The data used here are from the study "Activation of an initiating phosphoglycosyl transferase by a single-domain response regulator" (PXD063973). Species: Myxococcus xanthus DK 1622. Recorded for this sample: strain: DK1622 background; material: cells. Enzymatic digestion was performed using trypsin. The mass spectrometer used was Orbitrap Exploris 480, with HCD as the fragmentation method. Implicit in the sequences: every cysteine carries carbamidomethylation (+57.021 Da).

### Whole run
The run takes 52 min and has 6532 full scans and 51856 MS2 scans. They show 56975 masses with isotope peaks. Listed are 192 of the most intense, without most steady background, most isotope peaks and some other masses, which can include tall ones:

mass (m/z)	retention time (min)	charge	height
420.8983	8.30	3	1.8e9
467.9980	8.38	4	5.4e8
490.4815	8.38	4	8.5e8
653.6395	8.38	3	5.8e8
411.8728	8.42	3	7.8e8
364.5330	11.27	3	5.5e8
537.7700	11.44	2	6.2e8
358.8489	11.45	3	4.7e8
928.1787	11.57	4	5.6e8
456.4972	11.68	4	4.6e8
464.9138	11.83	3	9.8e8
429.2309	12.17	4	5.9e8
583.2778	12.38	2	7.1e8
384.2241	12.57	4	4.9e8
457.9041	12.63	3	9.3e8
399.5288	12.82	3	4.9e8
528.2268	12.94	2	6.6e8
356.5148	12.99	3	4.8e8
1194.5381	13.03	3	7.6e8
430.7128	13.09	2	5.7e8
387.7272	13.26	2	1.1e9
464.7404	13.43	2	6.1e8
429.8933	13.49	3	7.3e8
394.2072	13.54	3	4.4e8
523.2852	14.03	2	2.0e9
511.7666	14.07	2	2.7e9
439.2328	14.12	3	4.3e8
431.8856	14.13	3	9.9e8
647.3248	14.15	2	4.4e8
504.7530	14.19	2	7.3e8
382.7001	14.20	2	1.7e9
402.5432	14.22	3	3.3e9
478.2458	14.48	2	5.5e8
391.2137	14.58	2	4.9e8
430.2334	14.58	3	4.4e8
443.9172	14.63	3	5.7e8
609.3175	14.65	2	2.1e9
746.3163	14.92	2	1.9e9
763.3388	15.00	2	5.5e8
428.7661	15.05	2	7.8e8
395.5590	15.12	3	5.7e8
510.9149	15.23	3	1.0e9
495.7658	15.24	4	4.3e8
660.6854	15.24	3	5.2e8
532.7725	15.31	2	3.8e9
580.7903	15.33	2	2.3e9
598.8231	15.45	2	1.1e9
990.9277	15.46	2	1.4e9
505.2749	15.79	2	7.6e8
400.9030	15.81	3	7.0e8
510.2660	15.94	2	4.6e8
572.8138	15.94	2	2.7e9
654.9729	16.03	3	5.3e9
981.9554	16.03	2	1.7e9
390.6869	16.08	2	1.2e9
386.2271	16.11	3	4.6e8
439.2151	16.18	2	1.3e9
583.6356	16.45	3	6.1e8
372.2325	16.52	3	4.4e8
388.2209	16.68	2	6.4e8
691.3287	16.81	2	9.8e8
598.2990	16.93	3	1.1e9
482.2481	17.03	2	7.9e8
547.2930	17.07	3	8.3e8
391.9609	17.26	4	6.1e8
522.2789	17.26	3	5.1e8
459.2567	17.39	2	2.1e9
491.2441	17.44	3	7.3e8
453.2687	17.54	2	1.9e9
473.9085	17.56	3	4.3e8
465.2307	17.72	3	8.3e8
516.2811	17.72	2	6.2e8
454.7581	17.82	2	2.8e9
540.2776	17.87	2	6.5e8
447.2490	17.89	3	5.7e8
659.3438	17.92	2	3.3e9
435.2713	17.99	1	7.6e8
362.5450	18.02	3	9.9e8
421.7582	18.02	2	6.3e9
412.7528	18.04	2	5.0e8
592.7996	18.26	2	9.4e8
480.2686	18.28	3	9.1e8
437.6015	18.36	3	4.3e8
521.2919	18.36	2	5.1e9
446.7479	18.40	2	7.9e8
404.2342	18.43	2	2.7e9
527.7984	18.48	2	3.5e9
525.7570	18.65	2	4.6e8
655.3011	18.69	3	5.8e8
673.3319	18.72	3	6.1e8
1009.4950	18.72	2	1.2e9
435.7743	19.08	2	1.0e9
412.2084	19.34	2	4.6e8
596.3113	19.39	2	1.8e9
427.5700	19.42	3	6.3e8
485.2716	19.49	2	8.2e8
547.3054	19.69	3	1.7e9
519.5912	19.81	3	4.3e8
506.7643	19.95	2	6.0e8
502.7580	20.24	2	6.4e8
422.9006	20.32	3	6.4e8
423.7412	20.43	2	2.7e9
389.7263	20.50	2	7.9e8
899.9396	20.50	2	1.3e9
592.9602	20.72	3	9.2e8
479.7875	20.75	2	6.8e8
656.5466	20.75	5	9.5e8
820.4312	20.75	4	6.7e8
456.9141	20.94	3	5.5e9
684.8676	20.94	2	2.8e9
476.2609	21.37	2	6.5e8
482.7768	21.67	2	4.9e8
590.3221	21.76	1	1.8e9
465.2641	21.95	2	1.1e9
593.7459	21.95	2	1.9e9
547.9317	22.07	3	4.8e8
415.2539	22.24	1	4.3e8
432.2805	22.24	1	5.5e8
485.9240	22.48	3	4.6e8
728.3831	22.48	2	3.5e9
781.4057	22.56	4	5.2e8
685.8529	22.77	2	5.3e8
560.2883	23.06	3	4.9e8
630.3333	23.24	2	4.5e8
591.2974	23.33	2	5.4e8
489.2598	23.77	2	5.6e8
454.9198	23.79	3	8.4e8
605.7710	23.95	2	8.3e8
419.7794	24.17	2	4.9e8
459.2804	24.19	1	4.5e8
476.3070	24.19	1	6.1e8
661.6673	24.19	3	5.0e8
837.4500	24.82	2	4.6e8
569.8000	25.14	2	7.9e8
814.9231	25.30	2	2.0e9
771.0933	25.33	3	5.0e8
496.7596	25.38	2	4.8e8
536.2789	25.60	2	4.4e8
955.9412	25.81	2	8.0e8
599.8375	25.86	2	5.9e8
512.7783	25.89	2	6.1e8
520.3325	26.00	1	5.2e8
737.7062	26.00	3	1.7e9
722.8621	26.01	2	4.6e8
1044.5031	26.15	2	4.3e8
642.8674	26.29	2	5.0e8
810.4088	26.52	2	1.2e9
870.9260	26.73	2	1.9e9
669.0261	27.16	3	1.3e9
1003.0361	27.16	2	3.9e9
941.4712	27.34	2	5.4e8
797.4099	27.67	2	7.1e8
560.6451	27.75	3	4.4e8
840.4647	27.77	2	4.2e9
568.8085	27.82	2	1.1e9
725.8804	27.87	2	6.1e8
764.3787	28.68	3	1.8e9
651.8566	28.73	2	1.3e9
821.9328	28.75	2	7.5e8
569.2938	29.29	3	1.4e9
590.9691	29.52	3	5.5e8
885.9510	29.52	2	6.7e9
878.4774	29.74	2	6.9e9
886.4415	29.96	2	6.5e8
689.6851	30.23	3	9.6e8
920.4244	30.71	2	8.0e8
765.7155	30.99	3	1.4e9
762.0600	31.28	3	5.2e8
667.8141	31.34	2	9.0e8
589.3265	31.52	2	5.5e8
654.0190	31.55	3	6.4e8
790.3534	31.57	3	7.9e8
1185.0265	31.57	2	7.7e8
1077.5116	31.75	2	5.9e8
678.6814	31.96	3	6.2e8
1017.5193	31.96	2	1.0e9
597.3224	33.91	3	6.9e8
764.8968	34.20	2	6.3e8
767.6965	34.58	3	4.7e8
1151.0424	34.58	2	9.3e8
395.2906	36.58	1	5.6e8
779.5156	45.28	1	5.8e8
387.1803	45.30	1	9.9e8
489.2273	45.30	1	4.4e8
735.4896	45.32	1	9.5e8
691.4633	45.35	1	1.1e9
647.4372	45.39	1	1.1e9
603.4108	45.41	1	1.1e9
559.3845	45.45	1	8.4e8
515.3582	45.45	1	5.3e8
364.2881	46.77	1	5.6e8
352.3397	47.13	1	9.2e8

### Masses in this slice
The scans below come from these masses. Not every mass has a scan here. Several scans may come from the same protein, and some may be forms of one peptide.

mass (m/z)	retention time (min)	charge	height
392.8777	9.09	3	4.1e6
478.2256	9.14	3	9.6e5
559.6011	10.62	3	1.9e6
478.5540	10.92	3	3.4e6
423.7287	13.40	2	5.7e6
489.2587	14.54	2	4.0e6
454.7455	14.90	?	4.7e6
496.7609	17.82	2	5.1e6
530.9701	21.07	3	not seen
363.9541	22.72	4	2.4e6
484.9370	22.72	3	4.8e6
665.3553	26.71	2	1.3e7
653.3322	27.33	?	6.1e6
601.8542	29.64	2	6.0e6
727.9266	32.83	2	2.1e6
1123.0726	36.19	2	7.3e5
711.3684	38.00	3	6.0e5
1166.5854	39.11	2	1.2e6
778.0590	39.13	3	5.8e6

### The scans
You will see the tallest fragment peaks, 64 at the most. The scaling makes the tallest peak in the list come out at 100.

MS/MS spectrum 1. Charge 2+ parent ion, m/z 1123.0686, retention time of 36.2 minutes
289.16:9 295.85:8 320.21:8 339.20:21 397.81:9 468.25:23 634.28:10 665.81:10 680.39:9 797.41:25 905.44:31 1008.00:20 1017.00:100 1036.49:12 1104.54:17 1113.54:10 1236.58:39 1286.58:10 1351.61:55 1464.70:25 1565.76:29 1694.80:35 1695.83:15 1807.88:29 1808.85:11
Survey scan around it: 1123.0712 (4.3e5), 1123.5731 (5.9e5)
Matches:
  VLPQLETLDISMGTLSDEGAR | confident, 99%
Protein: WGR domain protein (MXAN_2892, Q1D8C0)
Matched peaks:
1017.00: y19++
1351.61: y13+
1236.58: y12+
1694.80: y16+
905.44: y9+
1565.76: y15+
1807.88: y17+
1464.70: y14+
468.25: int(PQLE)
1008.00: y19-H2O++
1036.49: y10+
634.28: y6+
680.39: b6+

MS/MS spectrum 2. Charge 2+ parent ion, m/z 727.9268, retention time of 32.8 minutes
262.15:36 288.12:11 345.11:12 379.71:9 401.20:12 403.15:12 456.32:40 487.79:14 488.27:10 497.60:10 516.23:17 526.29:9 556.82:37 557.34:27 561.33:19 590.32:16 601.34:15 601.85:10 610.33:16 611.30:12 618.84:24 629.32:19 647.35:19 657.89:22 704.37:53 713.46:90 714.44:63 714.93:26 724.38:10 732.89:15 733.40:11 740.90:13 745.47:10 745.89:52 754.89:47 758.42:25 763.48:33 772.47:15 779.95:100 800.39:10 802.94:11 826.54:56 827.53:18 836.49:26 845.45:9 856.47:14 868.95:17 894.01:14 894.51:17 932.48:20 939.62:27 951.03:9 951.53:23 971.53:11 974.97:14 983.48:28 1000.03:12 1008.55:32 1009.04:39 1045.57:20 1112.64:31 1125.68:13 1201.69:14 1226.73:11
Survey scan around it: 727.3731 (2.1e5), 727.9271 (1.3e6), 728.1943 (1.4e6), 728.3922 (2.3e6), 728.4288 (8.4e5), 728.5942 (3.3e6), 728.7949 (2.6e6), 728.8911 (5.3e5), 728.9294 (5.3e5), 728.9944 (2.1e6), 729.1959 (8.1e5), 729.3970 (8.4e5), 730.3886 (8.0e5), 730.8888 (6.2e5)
Matches:
  LDTGELLGVTPLVK | probable, 90%
Protein: Serine/threonine protein kinase (MXAN_0882, Q1DDY0)
Matched peaks:
713.46: y7+
826.54: y8+
456.32: y4+
939.62: y9+
629.32: b6+
516.23: b5+
1125.68: y11+
611.30: b6-H2O+
1226.73: y12+
724.38: b7-H2O+

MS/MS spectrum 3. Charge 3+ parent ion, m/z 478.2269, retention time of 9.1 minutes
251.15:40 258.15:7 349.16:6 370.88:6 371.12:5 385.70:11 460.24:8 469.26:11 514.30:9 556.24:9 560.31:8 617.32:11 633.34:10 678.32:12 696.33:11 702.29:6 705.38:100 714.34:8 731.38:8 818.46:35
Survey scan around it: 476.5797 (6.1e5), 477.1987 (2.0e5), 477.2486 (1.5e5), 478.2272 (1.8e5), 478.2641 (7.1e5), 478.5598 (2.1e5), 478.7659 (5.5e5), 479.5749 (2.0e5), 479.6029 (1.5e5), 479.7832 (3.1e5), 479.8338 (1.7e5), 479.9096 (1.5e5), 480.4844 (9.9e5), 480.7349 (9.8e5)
Matches:
  MGHFTQNGGEVQK | probable, 90%
Protein: 3-oxoacyl-(Acyl-carrier-protein) synthase (MXAN_0853, Q1DE09)
Matched peaks:
617.32: y6+
556.24: b5-H2O+
714.34: y7-NH3+
731.38: y7+
560.31: y5+
258.15: y2-NH3+
702.29: b6+

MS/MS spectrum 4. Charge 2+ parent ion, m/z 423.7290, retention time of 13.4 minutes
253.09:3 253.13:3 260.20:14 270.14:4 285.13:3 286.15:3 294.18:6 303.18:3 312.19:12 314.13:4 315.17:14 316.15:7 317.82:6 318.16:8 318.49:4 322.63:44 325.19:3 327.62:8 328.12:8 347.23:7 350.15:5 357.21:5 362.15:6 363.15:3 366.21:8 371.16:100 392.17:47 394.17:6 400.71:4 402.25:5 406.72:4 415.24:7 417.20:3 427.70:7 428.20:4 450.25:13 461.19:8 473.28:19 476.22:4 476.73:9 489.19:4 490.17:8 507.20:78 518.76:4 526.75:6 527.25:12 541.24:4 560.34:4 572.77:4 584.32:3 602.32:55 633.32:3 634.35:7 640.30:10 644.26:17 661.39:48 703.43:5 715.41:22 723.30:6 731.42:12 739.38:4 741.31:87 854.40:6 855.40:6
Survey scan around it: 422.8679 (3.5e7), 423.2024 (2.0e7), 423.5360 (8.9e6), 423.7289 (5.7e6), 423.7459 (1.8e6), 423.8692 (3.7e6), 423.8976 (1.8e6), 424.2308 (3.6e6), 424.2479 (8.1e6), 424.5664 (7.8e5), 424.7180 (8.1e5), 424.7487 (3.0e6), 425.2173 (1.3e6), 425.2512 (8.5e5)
Matches:
  MLEAVQR | probable, 90%
Protein: 3-oxoacyl-(Acyl-carrier-protein) synthase (MXAN_0853, Q1DE09)
Matched peaks:
602.32: y5+
715.41: y6+
473.28: y4+
402.25: y3+
303.18: y2+
286.15: y2-NH3+
584.32: y5-H2O+

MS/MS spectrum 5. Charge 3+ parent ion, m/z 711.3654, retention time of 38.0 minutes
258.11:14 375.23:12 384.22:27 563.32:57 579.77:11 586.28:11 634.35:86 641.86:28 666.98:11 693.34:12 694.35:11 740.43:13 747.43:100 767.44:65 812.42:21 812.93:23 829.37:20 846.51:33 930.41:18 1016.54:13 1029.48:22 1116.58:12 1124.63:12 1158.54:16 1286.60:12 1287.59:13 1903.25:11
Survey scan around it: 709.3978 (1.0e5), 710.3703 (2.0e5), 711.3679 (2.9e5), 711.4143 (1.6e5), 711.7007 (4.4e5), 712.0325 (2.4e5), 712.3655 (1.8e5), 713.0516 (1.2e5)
Matches:
  LASADQGADTVEQVIASTLSR | confident, 99%
Protein: MotA/TolQ/ExbB proton channel family protein (MXAN_6483, Q1CYB8)
Matched peaks:
747.43: y7+
634.35: y6+
563.32: y5+
846.51: y8+
1029.48: b11+
829.37: b9+
930.41: b10+
1158.54: b12+
258.11: int(EQ)
1286.60: b13+
375.23: y3+
586.28: b6+

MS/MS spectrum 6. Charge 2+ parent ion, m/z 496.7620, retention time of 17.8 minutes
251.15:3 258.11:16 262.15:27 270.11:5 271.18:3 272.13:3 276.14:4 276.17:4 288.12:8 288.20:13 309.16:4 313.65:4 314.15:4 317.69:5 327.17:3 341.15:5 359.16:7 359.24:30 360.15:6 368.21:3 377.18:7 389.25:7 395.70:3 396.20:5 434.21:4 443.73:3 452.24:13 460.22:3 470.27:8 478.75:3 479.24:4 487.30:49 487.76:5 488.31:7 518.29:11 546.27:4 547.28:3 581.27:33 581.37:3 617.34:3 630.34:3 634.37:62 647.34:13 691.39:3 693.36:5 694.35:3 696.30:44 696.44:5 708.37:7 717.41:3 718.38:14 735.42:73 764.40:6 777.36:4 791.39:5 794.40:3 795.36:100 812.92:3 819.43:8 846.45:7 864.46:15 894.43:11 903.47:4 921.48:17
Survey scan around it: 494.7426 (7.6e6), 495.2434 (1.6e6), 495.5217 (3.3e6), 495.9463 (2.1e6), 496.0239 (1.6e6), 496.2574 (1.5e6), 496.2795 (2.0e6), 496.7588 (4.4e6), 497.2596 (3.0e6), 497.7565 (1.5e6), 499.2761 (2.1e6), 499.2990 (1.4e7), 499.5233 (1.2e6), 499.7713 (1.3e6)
Matches:
  AGETFQALR | confident, 99%
Protein: 3-oxoacyl-(Acyl-carrier-protein) synthase (MXAN_0853, Q1DE09)
Matched peaks:
735.42: y6+
634.37: y5+
487.30: y4+
359.24: y3+
921.48: y8+
258.11: b3+
864.46: y7+
288.20: y2+
452.24: y8-H2O++
288.12: int(GET)
470.27: y4-NH3+
846.45: y7-H2O+
359.16: b4+
487.76: parent-H2O++
317.69: y5++
341.15: b4-H2O+
270.11: int(GET-H2O)
276.14: int(FQ)
903.47: y8-H2O+
368.21: y6++
717.41: y6-H2O+
617.34: y5-NH3+
271.18: y2-NH3+
Another precursor seems to contribute: VKPGATLTAEELTR [z=3] - y2+ 276.17, y3+ 389.25, y4+ 518.29, y5+ 647.34, y6+ 718.38, y7+ 819.43

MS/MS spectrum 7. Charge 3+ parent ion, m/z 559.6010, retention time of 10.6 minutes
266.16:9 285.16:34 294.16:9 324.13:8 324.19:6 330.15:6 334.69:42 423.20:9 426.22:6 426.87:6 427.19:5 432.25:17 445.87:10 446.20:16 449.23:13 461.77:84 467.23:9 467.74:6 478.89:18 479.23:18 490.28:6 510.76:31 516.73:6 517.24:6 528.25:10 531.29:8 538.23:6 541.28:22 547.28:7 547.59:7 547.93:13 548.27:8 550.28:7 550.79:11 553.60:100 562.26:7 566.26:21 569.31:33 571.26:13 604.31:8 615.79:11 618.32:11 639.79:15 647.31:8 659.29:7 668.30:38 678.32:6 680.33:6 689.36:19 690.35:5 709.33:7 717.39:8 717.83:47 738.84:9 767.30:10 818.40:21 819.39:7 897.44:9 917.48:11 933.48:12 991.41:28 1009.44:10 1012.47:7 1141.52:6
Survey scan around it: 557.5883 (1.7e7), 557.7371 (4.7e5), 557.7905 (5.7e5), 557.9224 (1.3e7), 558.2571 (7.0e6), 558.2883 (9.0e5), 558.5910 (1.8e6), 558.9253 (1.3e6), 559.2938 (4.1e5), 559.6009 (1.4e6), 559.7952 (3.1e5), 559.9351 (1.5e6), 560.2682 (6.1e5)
Matches: no peptide assigned

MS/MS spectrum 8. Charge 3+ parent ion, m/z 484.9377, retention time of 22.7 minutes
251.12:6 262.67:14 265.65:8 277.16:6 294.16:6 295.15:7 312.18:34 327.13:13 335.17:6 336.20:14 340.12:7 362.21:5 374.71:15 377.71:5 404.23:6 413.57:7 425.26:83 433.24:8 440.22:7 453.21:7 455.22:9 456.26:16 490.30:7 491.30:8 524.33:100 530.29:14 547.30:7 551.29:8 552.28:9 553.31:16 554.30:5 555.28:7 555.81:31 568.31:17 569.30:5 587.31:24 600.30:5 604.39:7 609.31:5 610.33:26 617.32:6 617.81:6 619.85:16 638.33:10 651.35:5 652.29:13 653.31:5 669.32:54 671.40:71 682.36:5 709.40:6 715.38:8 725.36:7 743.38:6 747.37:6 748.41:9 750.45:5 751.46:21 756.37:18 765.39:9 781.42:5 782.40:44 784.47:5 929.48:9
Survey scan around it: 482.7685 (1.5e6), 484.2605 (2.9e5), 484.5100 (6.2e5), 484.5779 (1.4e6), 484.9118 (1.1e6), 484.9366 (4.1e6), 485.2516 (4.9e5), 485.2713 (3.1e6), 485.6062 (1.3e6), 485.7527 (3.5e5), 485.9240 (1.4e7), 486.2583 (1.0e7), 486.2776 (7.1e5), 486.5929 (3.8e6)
Matches:
  DVKPDNLFVIHR | confident, 99%
Protein: Serine/threonine protein kinase (MXAN_0882, Q1DDY0)
Matched peaks:
524.33: y4+
425.26: y3+
671.40: y5+
669.32: b6+
782.40: b7+
312.18: y2+
555.81: y9++
619.85: y10++
262.67: y4++
336.20: y5++
652.29: b6-NH3+
327.13: int(PDN)
765.39: b7-NH3+
455.22: int(KPDN)
440.22: int(PDNL)
555.28: b5+
295.15: y2-NH3+
547.30: y9-NH3++
413.57: y10+++
335.17: b6++
Another precursor seems to contribute: TADQAIFVGPPPSR [z=3] - y4+ 456.26, y5+ 553.31, b6+ 600.30, y6+ 610.33, y7+ 709.40, b7+ 747.37

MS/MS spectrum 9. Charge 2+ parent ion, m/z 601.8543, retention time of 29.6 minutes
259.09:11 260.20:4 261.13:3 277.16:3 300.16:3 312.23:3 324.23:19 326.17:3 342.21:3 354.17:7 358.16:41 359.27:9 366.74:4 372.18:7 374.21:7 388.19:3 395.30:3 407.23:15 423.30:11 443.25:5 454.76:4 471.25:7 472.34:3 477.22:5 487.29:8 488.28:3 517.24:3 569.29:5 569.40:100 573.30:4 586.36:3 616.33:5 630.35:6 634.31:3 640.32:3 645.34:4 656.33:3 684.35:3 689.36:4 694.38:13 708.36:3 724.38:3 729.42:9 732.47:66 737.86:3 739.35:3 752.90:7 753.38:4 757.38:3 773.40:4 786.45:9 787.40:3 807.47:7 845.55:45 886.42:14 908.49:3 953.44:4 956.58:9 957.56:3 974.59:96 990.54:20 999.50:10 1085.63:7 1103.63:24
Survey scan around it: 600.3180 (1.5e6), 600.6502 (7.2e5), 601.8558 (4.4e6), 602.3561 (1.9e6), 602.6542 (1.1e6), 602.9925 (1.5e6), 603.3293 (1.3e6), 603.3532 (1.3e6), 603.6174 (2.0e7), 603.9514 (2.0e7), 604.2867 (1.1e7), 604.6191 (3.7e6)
Matches:
  VEELYPLIVK | confident, 99%
Protein: Transcriptional repressor NrdR (nrdR, Q1D346)
Matched peaks:
569.40: y5+
974.59: y8+
732.47: y6+
845.55: y7+
358.16: b3+
1103.63: y9+
324.23: int(PLI)
423.30: int(PLIV)
259.09: int(EE)
359.27: y3+
956.58: y8-H2O+
487.29: int(LYPL)
372.18: int(EEL)
471.25: b4+
354.17: int(EEL-H2O)
374.21: int(LYP)
1085.63: y9-H2O+
443.25: a4+
366.74: y6++
957.56: y8-NH3+
261.13: int(YP)
472.34: y4+
634.31: b5+
Another precursor seems to contribute: KGDILDDELLSTVPYK [z=3] - y3+ 407.23, y6+ 694.38, y7+ 807.47, b8+ 886.42, b9+ 999.50

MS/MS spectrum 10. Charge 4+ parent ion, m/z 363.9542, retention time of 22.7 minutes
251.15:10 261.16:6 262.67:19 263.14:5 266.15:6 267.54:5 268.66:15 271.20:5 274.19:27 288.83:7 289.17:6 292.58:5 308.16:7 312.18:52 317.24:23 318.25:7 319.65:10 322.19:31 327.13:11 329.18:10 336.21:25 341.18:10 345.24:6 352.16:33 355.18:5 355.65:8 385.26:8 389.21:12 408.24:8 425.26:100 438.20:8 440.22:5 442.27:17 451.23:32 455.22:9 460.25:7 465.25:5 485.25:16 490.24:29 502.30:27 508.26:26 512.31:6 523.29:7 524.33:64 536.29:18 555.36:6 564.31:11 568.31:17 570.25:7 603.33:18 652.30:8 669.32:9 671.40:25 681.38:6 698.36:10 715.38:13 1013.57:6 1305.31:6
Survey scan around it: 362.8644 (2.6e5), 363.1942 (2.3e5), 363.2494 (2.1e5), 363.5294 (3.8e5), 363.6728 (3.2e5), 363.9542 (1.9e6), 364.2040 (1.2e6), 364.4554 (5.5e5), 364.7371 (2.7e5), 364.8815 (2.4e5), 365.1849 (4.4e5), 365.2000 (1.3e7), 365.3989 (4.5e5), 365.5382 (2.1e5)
Same neutral mass as scan 8, in a different charge state and at about the same time. Shared peaks include that scan's b6+, y2+, y3+, y4+, y4++, y5+ and y5++.
Matches:
  DVKPDNLFVIHR | confident, 99%
Protein: Serine/threonine protein kinase (MXAN_0882, Q1DDY0)
Matched peaks:
425.26: y3+
524.33: y4+
312.18: y2+
671.40: y5+
336.21: y5++
262.67: y4++
327.13: int(PDN)
341.18: int(KPD)
455.22: int(KPDN)
669.32: b6+
408.24: y3-NH3+
652.30: b6-NH3+
1013.57: y8+
465.25: b8++

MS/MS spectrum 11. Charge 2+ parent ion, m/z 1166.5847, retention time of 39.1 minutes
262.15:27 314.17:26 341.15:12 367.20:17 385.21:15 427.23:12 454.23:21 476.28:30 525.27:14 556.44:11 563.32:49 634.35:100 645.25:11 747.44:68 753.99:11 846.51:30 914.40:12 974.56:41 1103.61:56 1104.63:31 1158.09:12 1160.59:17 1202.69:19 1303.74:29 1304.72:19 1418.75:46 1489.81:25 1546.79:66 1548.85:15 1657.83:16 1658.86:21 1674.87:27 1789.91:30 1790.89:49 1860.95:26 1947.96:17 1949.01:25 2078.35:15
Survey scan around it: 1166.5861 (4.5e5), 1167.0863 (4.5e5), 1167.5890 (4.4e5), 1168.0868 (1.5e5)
Compared with scan 5, the neutral mass is about 200.08 Da heavier. The peaks in common include scan 5's y5+, y6+, y7+ and y8+.
Matches:
  EALASADQGADTVEQVIASTLSR | confident, 99%
Protein: MotA/TolQ/ExbB proton channel family protein (MXAN_6483, Q1CYB8)
Matched peaks:
634.35: y6+
747.44: y7+
1546.79: y15+
1103.61: y10+
563.32: y5+
1418.75: y13+
974.56: y9+
476.28: y4+
846.51: y8+
1789.91: y17+
1303.74: y12+
1674.87: y16+
262.15: y2+
1860.95: y18+
314.17: b3+
1489.81: y14+
454.23: b5-H2O+
1202.69: y11+
1947.96: y19+
367.20: b4-H2O+
1657.83: y16-NH3+
385.21: b4+
525.27: b6-H2O+
914.40: b10+
1158.09: parent-NH3++

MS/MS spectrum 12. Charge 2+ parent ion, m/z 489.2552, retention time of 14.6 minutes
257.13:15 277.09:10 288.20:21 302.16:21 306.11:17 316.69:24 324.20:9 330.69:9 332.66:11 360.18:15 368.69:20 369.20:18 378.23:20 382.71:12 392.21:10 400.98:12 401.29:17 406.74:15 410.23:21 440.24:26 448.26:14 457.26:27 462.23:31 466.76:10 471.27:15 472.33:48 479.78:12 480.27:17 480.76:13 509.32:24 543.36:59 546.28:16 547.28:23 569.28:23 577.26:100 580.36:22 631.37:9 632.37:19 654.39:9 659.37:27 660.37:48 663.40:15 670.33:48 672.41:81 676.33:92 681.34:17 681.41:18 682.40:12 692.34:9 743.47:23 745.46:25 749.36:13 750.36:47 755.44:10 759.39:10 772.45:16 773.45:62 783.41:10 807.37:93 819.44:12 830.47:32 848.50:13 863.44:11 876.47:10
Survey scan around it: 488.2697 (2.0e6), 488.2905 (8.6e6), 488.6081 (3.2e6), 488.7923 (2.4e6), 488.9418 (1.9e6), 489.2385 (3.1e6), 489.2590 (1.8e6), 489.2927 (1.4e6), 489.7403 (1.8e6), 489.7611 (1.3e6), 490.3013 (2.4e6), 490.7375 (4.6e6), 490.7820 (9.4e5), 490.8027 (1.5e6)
Matches:
  TGM[Oxidation]EAAIIR | probable, 90%
Protein: MotA/TolQ/ExbB proton channel family protein (MXAN_6483, Q1CYB8)
Matched peaks:
672.41: y6+
543.36: y5+
472.33: y4+
457.26: parent-CH4SO++
288.20: y2+
306.11: b3+
401.29: y3+
819.44: y7+
755.44: y7-CH4SO+
876.47: y8+
Another precursor seems to contribute: RGPVVATLTEAGHR [z=3] - y3+ 369.20, y4+ 440.24, b5+ 509.32, y5+ 569.28, b6+ 580.36, y6+ 670.33, b7+ 681.41, y7+ 783.41

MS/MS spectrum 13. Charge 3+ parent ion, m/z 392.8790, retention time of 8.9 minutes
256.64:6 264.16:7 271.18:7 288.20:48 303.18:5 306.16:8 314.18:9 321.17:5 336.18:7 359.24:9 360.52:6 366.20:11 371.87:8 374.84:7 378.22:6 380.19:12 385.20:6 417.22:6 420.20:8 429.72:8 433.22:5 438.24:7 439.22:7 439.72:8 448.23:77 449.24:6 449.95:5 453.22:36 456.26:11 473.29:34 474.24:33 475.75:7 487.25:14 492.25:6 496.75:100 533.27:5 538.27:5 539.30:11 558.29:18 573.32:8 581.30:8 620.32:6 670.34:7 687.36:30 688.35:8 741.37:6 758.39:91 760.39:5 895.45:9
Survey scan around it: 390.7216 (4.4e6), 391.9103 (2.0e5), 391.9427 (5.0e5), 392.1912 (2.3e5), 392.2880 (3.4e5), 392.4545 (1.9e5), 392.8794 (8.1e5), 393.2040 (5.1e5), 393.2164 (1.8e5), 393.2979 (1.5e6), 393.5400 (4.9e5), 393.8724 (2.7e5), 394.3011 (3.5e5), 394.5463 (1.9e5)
Matches:
  AIPHANVGNQR | confident, 99%
Protein: WGR domain protein (MXAN_2892, Q1D8C0)
Matched peaks:
496.75: y9++
758.39: y7+
448.23: y8++
474.24: y4+
687.36: y6+
895.45: y8+
420.20: int(PHAN)
573.32: y5+
439.72: y8-NH3++
306.16: int(PHA)
670.34: y6-NH3+
417.22: y3+
741.37: y7-NH3+
Another precursor seems to contribute: KTQEAM[Oxidation]NAIR [z=3] - y2+ 288.20, y3+ 359.24, y4+ 473.29, b4+ 487.25, b5+ 558.29, y5+ 620.32

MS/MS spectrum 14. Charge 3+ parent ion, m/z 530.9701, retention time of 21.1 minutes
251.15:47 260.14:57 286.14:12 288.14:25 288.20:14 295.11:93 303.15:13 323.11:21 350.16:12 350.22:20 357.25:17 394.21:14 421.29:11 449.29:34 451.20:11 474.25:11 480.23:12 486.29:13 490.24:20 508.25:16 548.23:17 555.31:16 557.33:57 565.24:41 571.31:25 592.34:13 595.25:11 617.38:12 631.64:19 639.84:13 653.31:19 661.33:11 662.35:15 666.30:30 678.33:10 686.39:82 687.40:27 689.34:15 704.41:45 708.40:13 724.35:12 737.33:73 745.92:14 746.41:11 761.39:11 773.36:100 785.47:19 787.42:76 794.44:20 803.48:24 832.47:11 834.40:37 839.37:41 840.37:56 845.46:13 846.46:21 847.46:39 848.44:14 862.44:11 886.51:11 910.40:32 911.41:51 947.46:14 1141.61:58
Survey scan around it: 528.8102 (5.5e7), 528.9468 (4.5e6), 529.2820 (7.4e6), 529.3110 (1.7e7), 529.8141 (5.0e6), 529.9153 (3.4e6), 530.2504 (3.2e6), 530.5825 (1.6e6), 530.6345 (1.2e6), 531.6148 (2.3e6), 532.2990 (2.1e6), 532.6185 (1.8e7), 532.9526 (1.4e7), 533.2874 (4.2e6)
Matches:
  VVLHPASVTEAELPK at M+1 | confident, 99%
Protein: Acetyltransferase, GNAT family (MXAN_4576, Q1D3M9)
Matched peaks:
787.42: y7+
1141.61: y11+
557.33: y5+
704.41: b7+
449.29: b4+
571.31: y11++
803.48: b8+
350.22: int(VLH)
785.47: b8-H2O+
357.25: y3+
394.21: y7++
745.92: y14++
486.29: y4+
639.84: y12++
617.38: b6+
886.51: b9-H2O+
421.29: a4+

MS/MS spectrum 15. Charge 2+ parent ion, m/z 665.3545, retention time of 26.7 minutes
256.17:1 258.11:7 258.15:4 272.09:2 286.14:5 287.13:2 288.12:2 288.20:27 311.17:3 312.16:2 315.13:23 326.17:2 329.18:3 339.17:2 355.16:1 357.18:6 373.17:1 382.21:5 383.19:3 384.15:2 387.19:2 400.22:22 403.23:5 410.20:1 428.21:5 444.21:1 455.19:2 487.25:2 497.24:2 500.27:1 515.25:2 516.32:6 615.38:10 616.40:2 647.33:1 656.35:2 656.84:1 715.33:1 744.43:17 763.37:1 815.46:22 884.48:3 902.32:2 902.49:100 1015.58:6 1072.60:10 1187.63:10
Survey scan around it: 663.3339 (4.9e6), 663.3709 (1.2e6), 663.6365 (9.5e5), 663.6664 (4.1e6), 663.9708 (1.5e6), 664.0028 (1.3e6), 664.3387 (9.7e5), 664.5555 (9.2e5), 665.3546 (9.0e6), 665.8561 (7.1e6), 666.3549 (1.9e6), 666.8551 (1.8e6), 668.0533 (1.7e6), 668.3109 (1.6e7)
Matches: unidentified

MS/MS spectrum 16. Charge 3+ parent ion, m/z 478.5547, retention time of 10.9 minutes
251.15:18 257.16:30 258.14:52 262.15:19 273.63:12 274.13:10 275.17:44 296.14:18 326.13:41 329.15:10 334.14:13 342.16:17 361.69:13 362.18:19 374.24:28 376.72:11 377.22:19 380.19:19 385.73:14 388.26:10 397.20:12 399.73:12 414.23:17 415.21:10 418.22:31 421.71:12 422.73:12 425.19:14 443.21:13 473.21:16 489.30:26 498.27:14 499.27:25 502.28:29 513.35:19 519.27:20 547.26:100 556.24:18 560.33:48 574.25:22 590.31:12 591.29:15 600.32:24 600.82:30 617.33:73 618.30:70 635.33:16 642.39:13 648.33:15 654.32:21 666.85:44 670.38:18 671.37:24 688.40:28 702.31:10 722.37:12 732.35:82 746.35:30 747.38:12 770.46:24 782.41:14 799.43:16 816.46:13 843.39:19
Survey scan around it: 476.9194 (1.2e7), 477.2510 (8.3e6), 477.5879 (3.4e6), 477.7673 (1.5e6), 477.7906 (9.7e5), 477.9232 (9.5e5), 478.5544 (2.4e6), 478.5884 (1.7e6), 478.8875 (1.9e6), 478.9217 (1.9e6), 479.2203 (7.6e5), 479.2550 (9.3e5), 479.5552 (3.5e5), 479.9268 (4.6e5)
Compared with scan 3, the neutral mass is about 0.98 Da heavier. The peaks in common include that scan's b6+ and y6+. Moved by the same mass: that scan's y7+ to 732.35.
Matches:
  MGHFTQN[Deamidated]GGEVQK | confident, 98%
Protein: 3-oxoacyl-(Acyl-carrier-protein) synthase (MXAN_0853, Q1DE09)
Matched peaks:
732.35: y7+
617.33: y6+
258.14: y2-NH3+
275.17: y2+
326.13: b3+
257.16: y2-H2O+
374.24: y3+
574.25: b5+
843.39: y8-NH3+
556.24: b5-H2O+
342.16: int(GHF)
443.21: int(GHFT)
421.71: y8-H2O++
702.31: b6+

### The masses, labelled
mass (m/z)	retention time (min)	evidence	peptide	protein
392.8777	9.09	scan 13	AIPHANVGNQR	WGR domain protein (Q1D8C0)
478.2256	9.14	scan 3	MGHFTQNGGEVQK	3-oxoacyl-(Acyl-carrier-protein) synthase (Q1DE09)
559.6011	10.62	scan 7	not assigned	-
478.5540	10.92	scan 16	MGHFTQN[Deamidated]GGEVQK	3-oxoacyl-(Acyl-carrier-protein) synthase (Q1DE09)
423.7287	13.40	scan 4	MLEAVQR	3-oxoacyl-(Acyl-carrier-protein) synthase (Q1DE09)
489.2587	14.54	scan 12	TGM[Oxidation]EAAIIR	MotA/TolQ/ExbB proton channel family protein (Q1CYB8)
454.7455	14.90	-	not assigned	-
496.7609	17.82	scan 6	AGETFQALR	3-oxoacyl-(Acyl-carrier-protein) synthase (Q1DE09)
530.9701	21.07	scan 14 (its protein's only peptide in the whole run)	VVLHPASVTEAELPK at M+1	Acetyltransferase, GNAT family (Q1D3M9) (rests on one peptide)
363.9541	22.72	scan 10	DVKPDNLFVIHR	Serine/threonine protein kinase (Q1DDY0)
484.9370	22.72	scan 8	DVKPDNLFVIHR	Serine/threonine protein kinase (Q1DDY0)
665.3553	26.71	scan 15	not assigned	-
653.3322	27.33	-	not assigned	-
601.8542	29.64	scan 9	VEELYPLIVK	nrdR
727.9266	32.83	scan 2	LDTGELLGVTPLVK	Serine/threonine protein kinase (Q1DDY0)
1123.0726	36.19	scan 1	VLPQLETLDISMGTLSDEGAR	WGR domain protein (Q1D8C0)
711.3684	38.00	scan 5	LASADQGADTVEQVIASTLSR	MotA/TolQ/ExbB proton channel family protein (Q1CYB8)
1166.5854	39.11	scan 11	EALASADQGADTVEQVIASTLSR	MotA/TolQ/ExbB proton channel family protein (Q1CYB8)
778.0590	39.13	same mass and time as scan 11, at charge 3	EALASADQGADTVEQVIASTLSR	MotA/TolQ/ExbB proton channel family protein (Q1CYB8)

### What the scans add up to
- Scans 1 and 13: 2 peptides of WGR domain protein (MXAN_2892, Q1D8C0). These scans cover residues 375-395 and 428-438 of its 451 residues.
- Scans 2, 8 and 10: 2 peptides of Serine/threonine protein kinase (MXAN_0882, Q1DDY0). These scans cover residues 165-176 and 417-430 of its 497 residues.
- Scans 3, 4, 6 and 16: 3 peptides of 3-oxoacyl-(Acyl-carrier-protein) synthase (MXAN_0853, Q1DE09). These scans cover residues 213-225, 231-239 and 265-271 of its 334 residues.
- Scans 5, 11 and 12: 3 peptides of MotA/TolQ/ExbB proton channel family protein (MXAN_6483, Q1CYB8). These scans cover residues 86-117 of its 240 residues.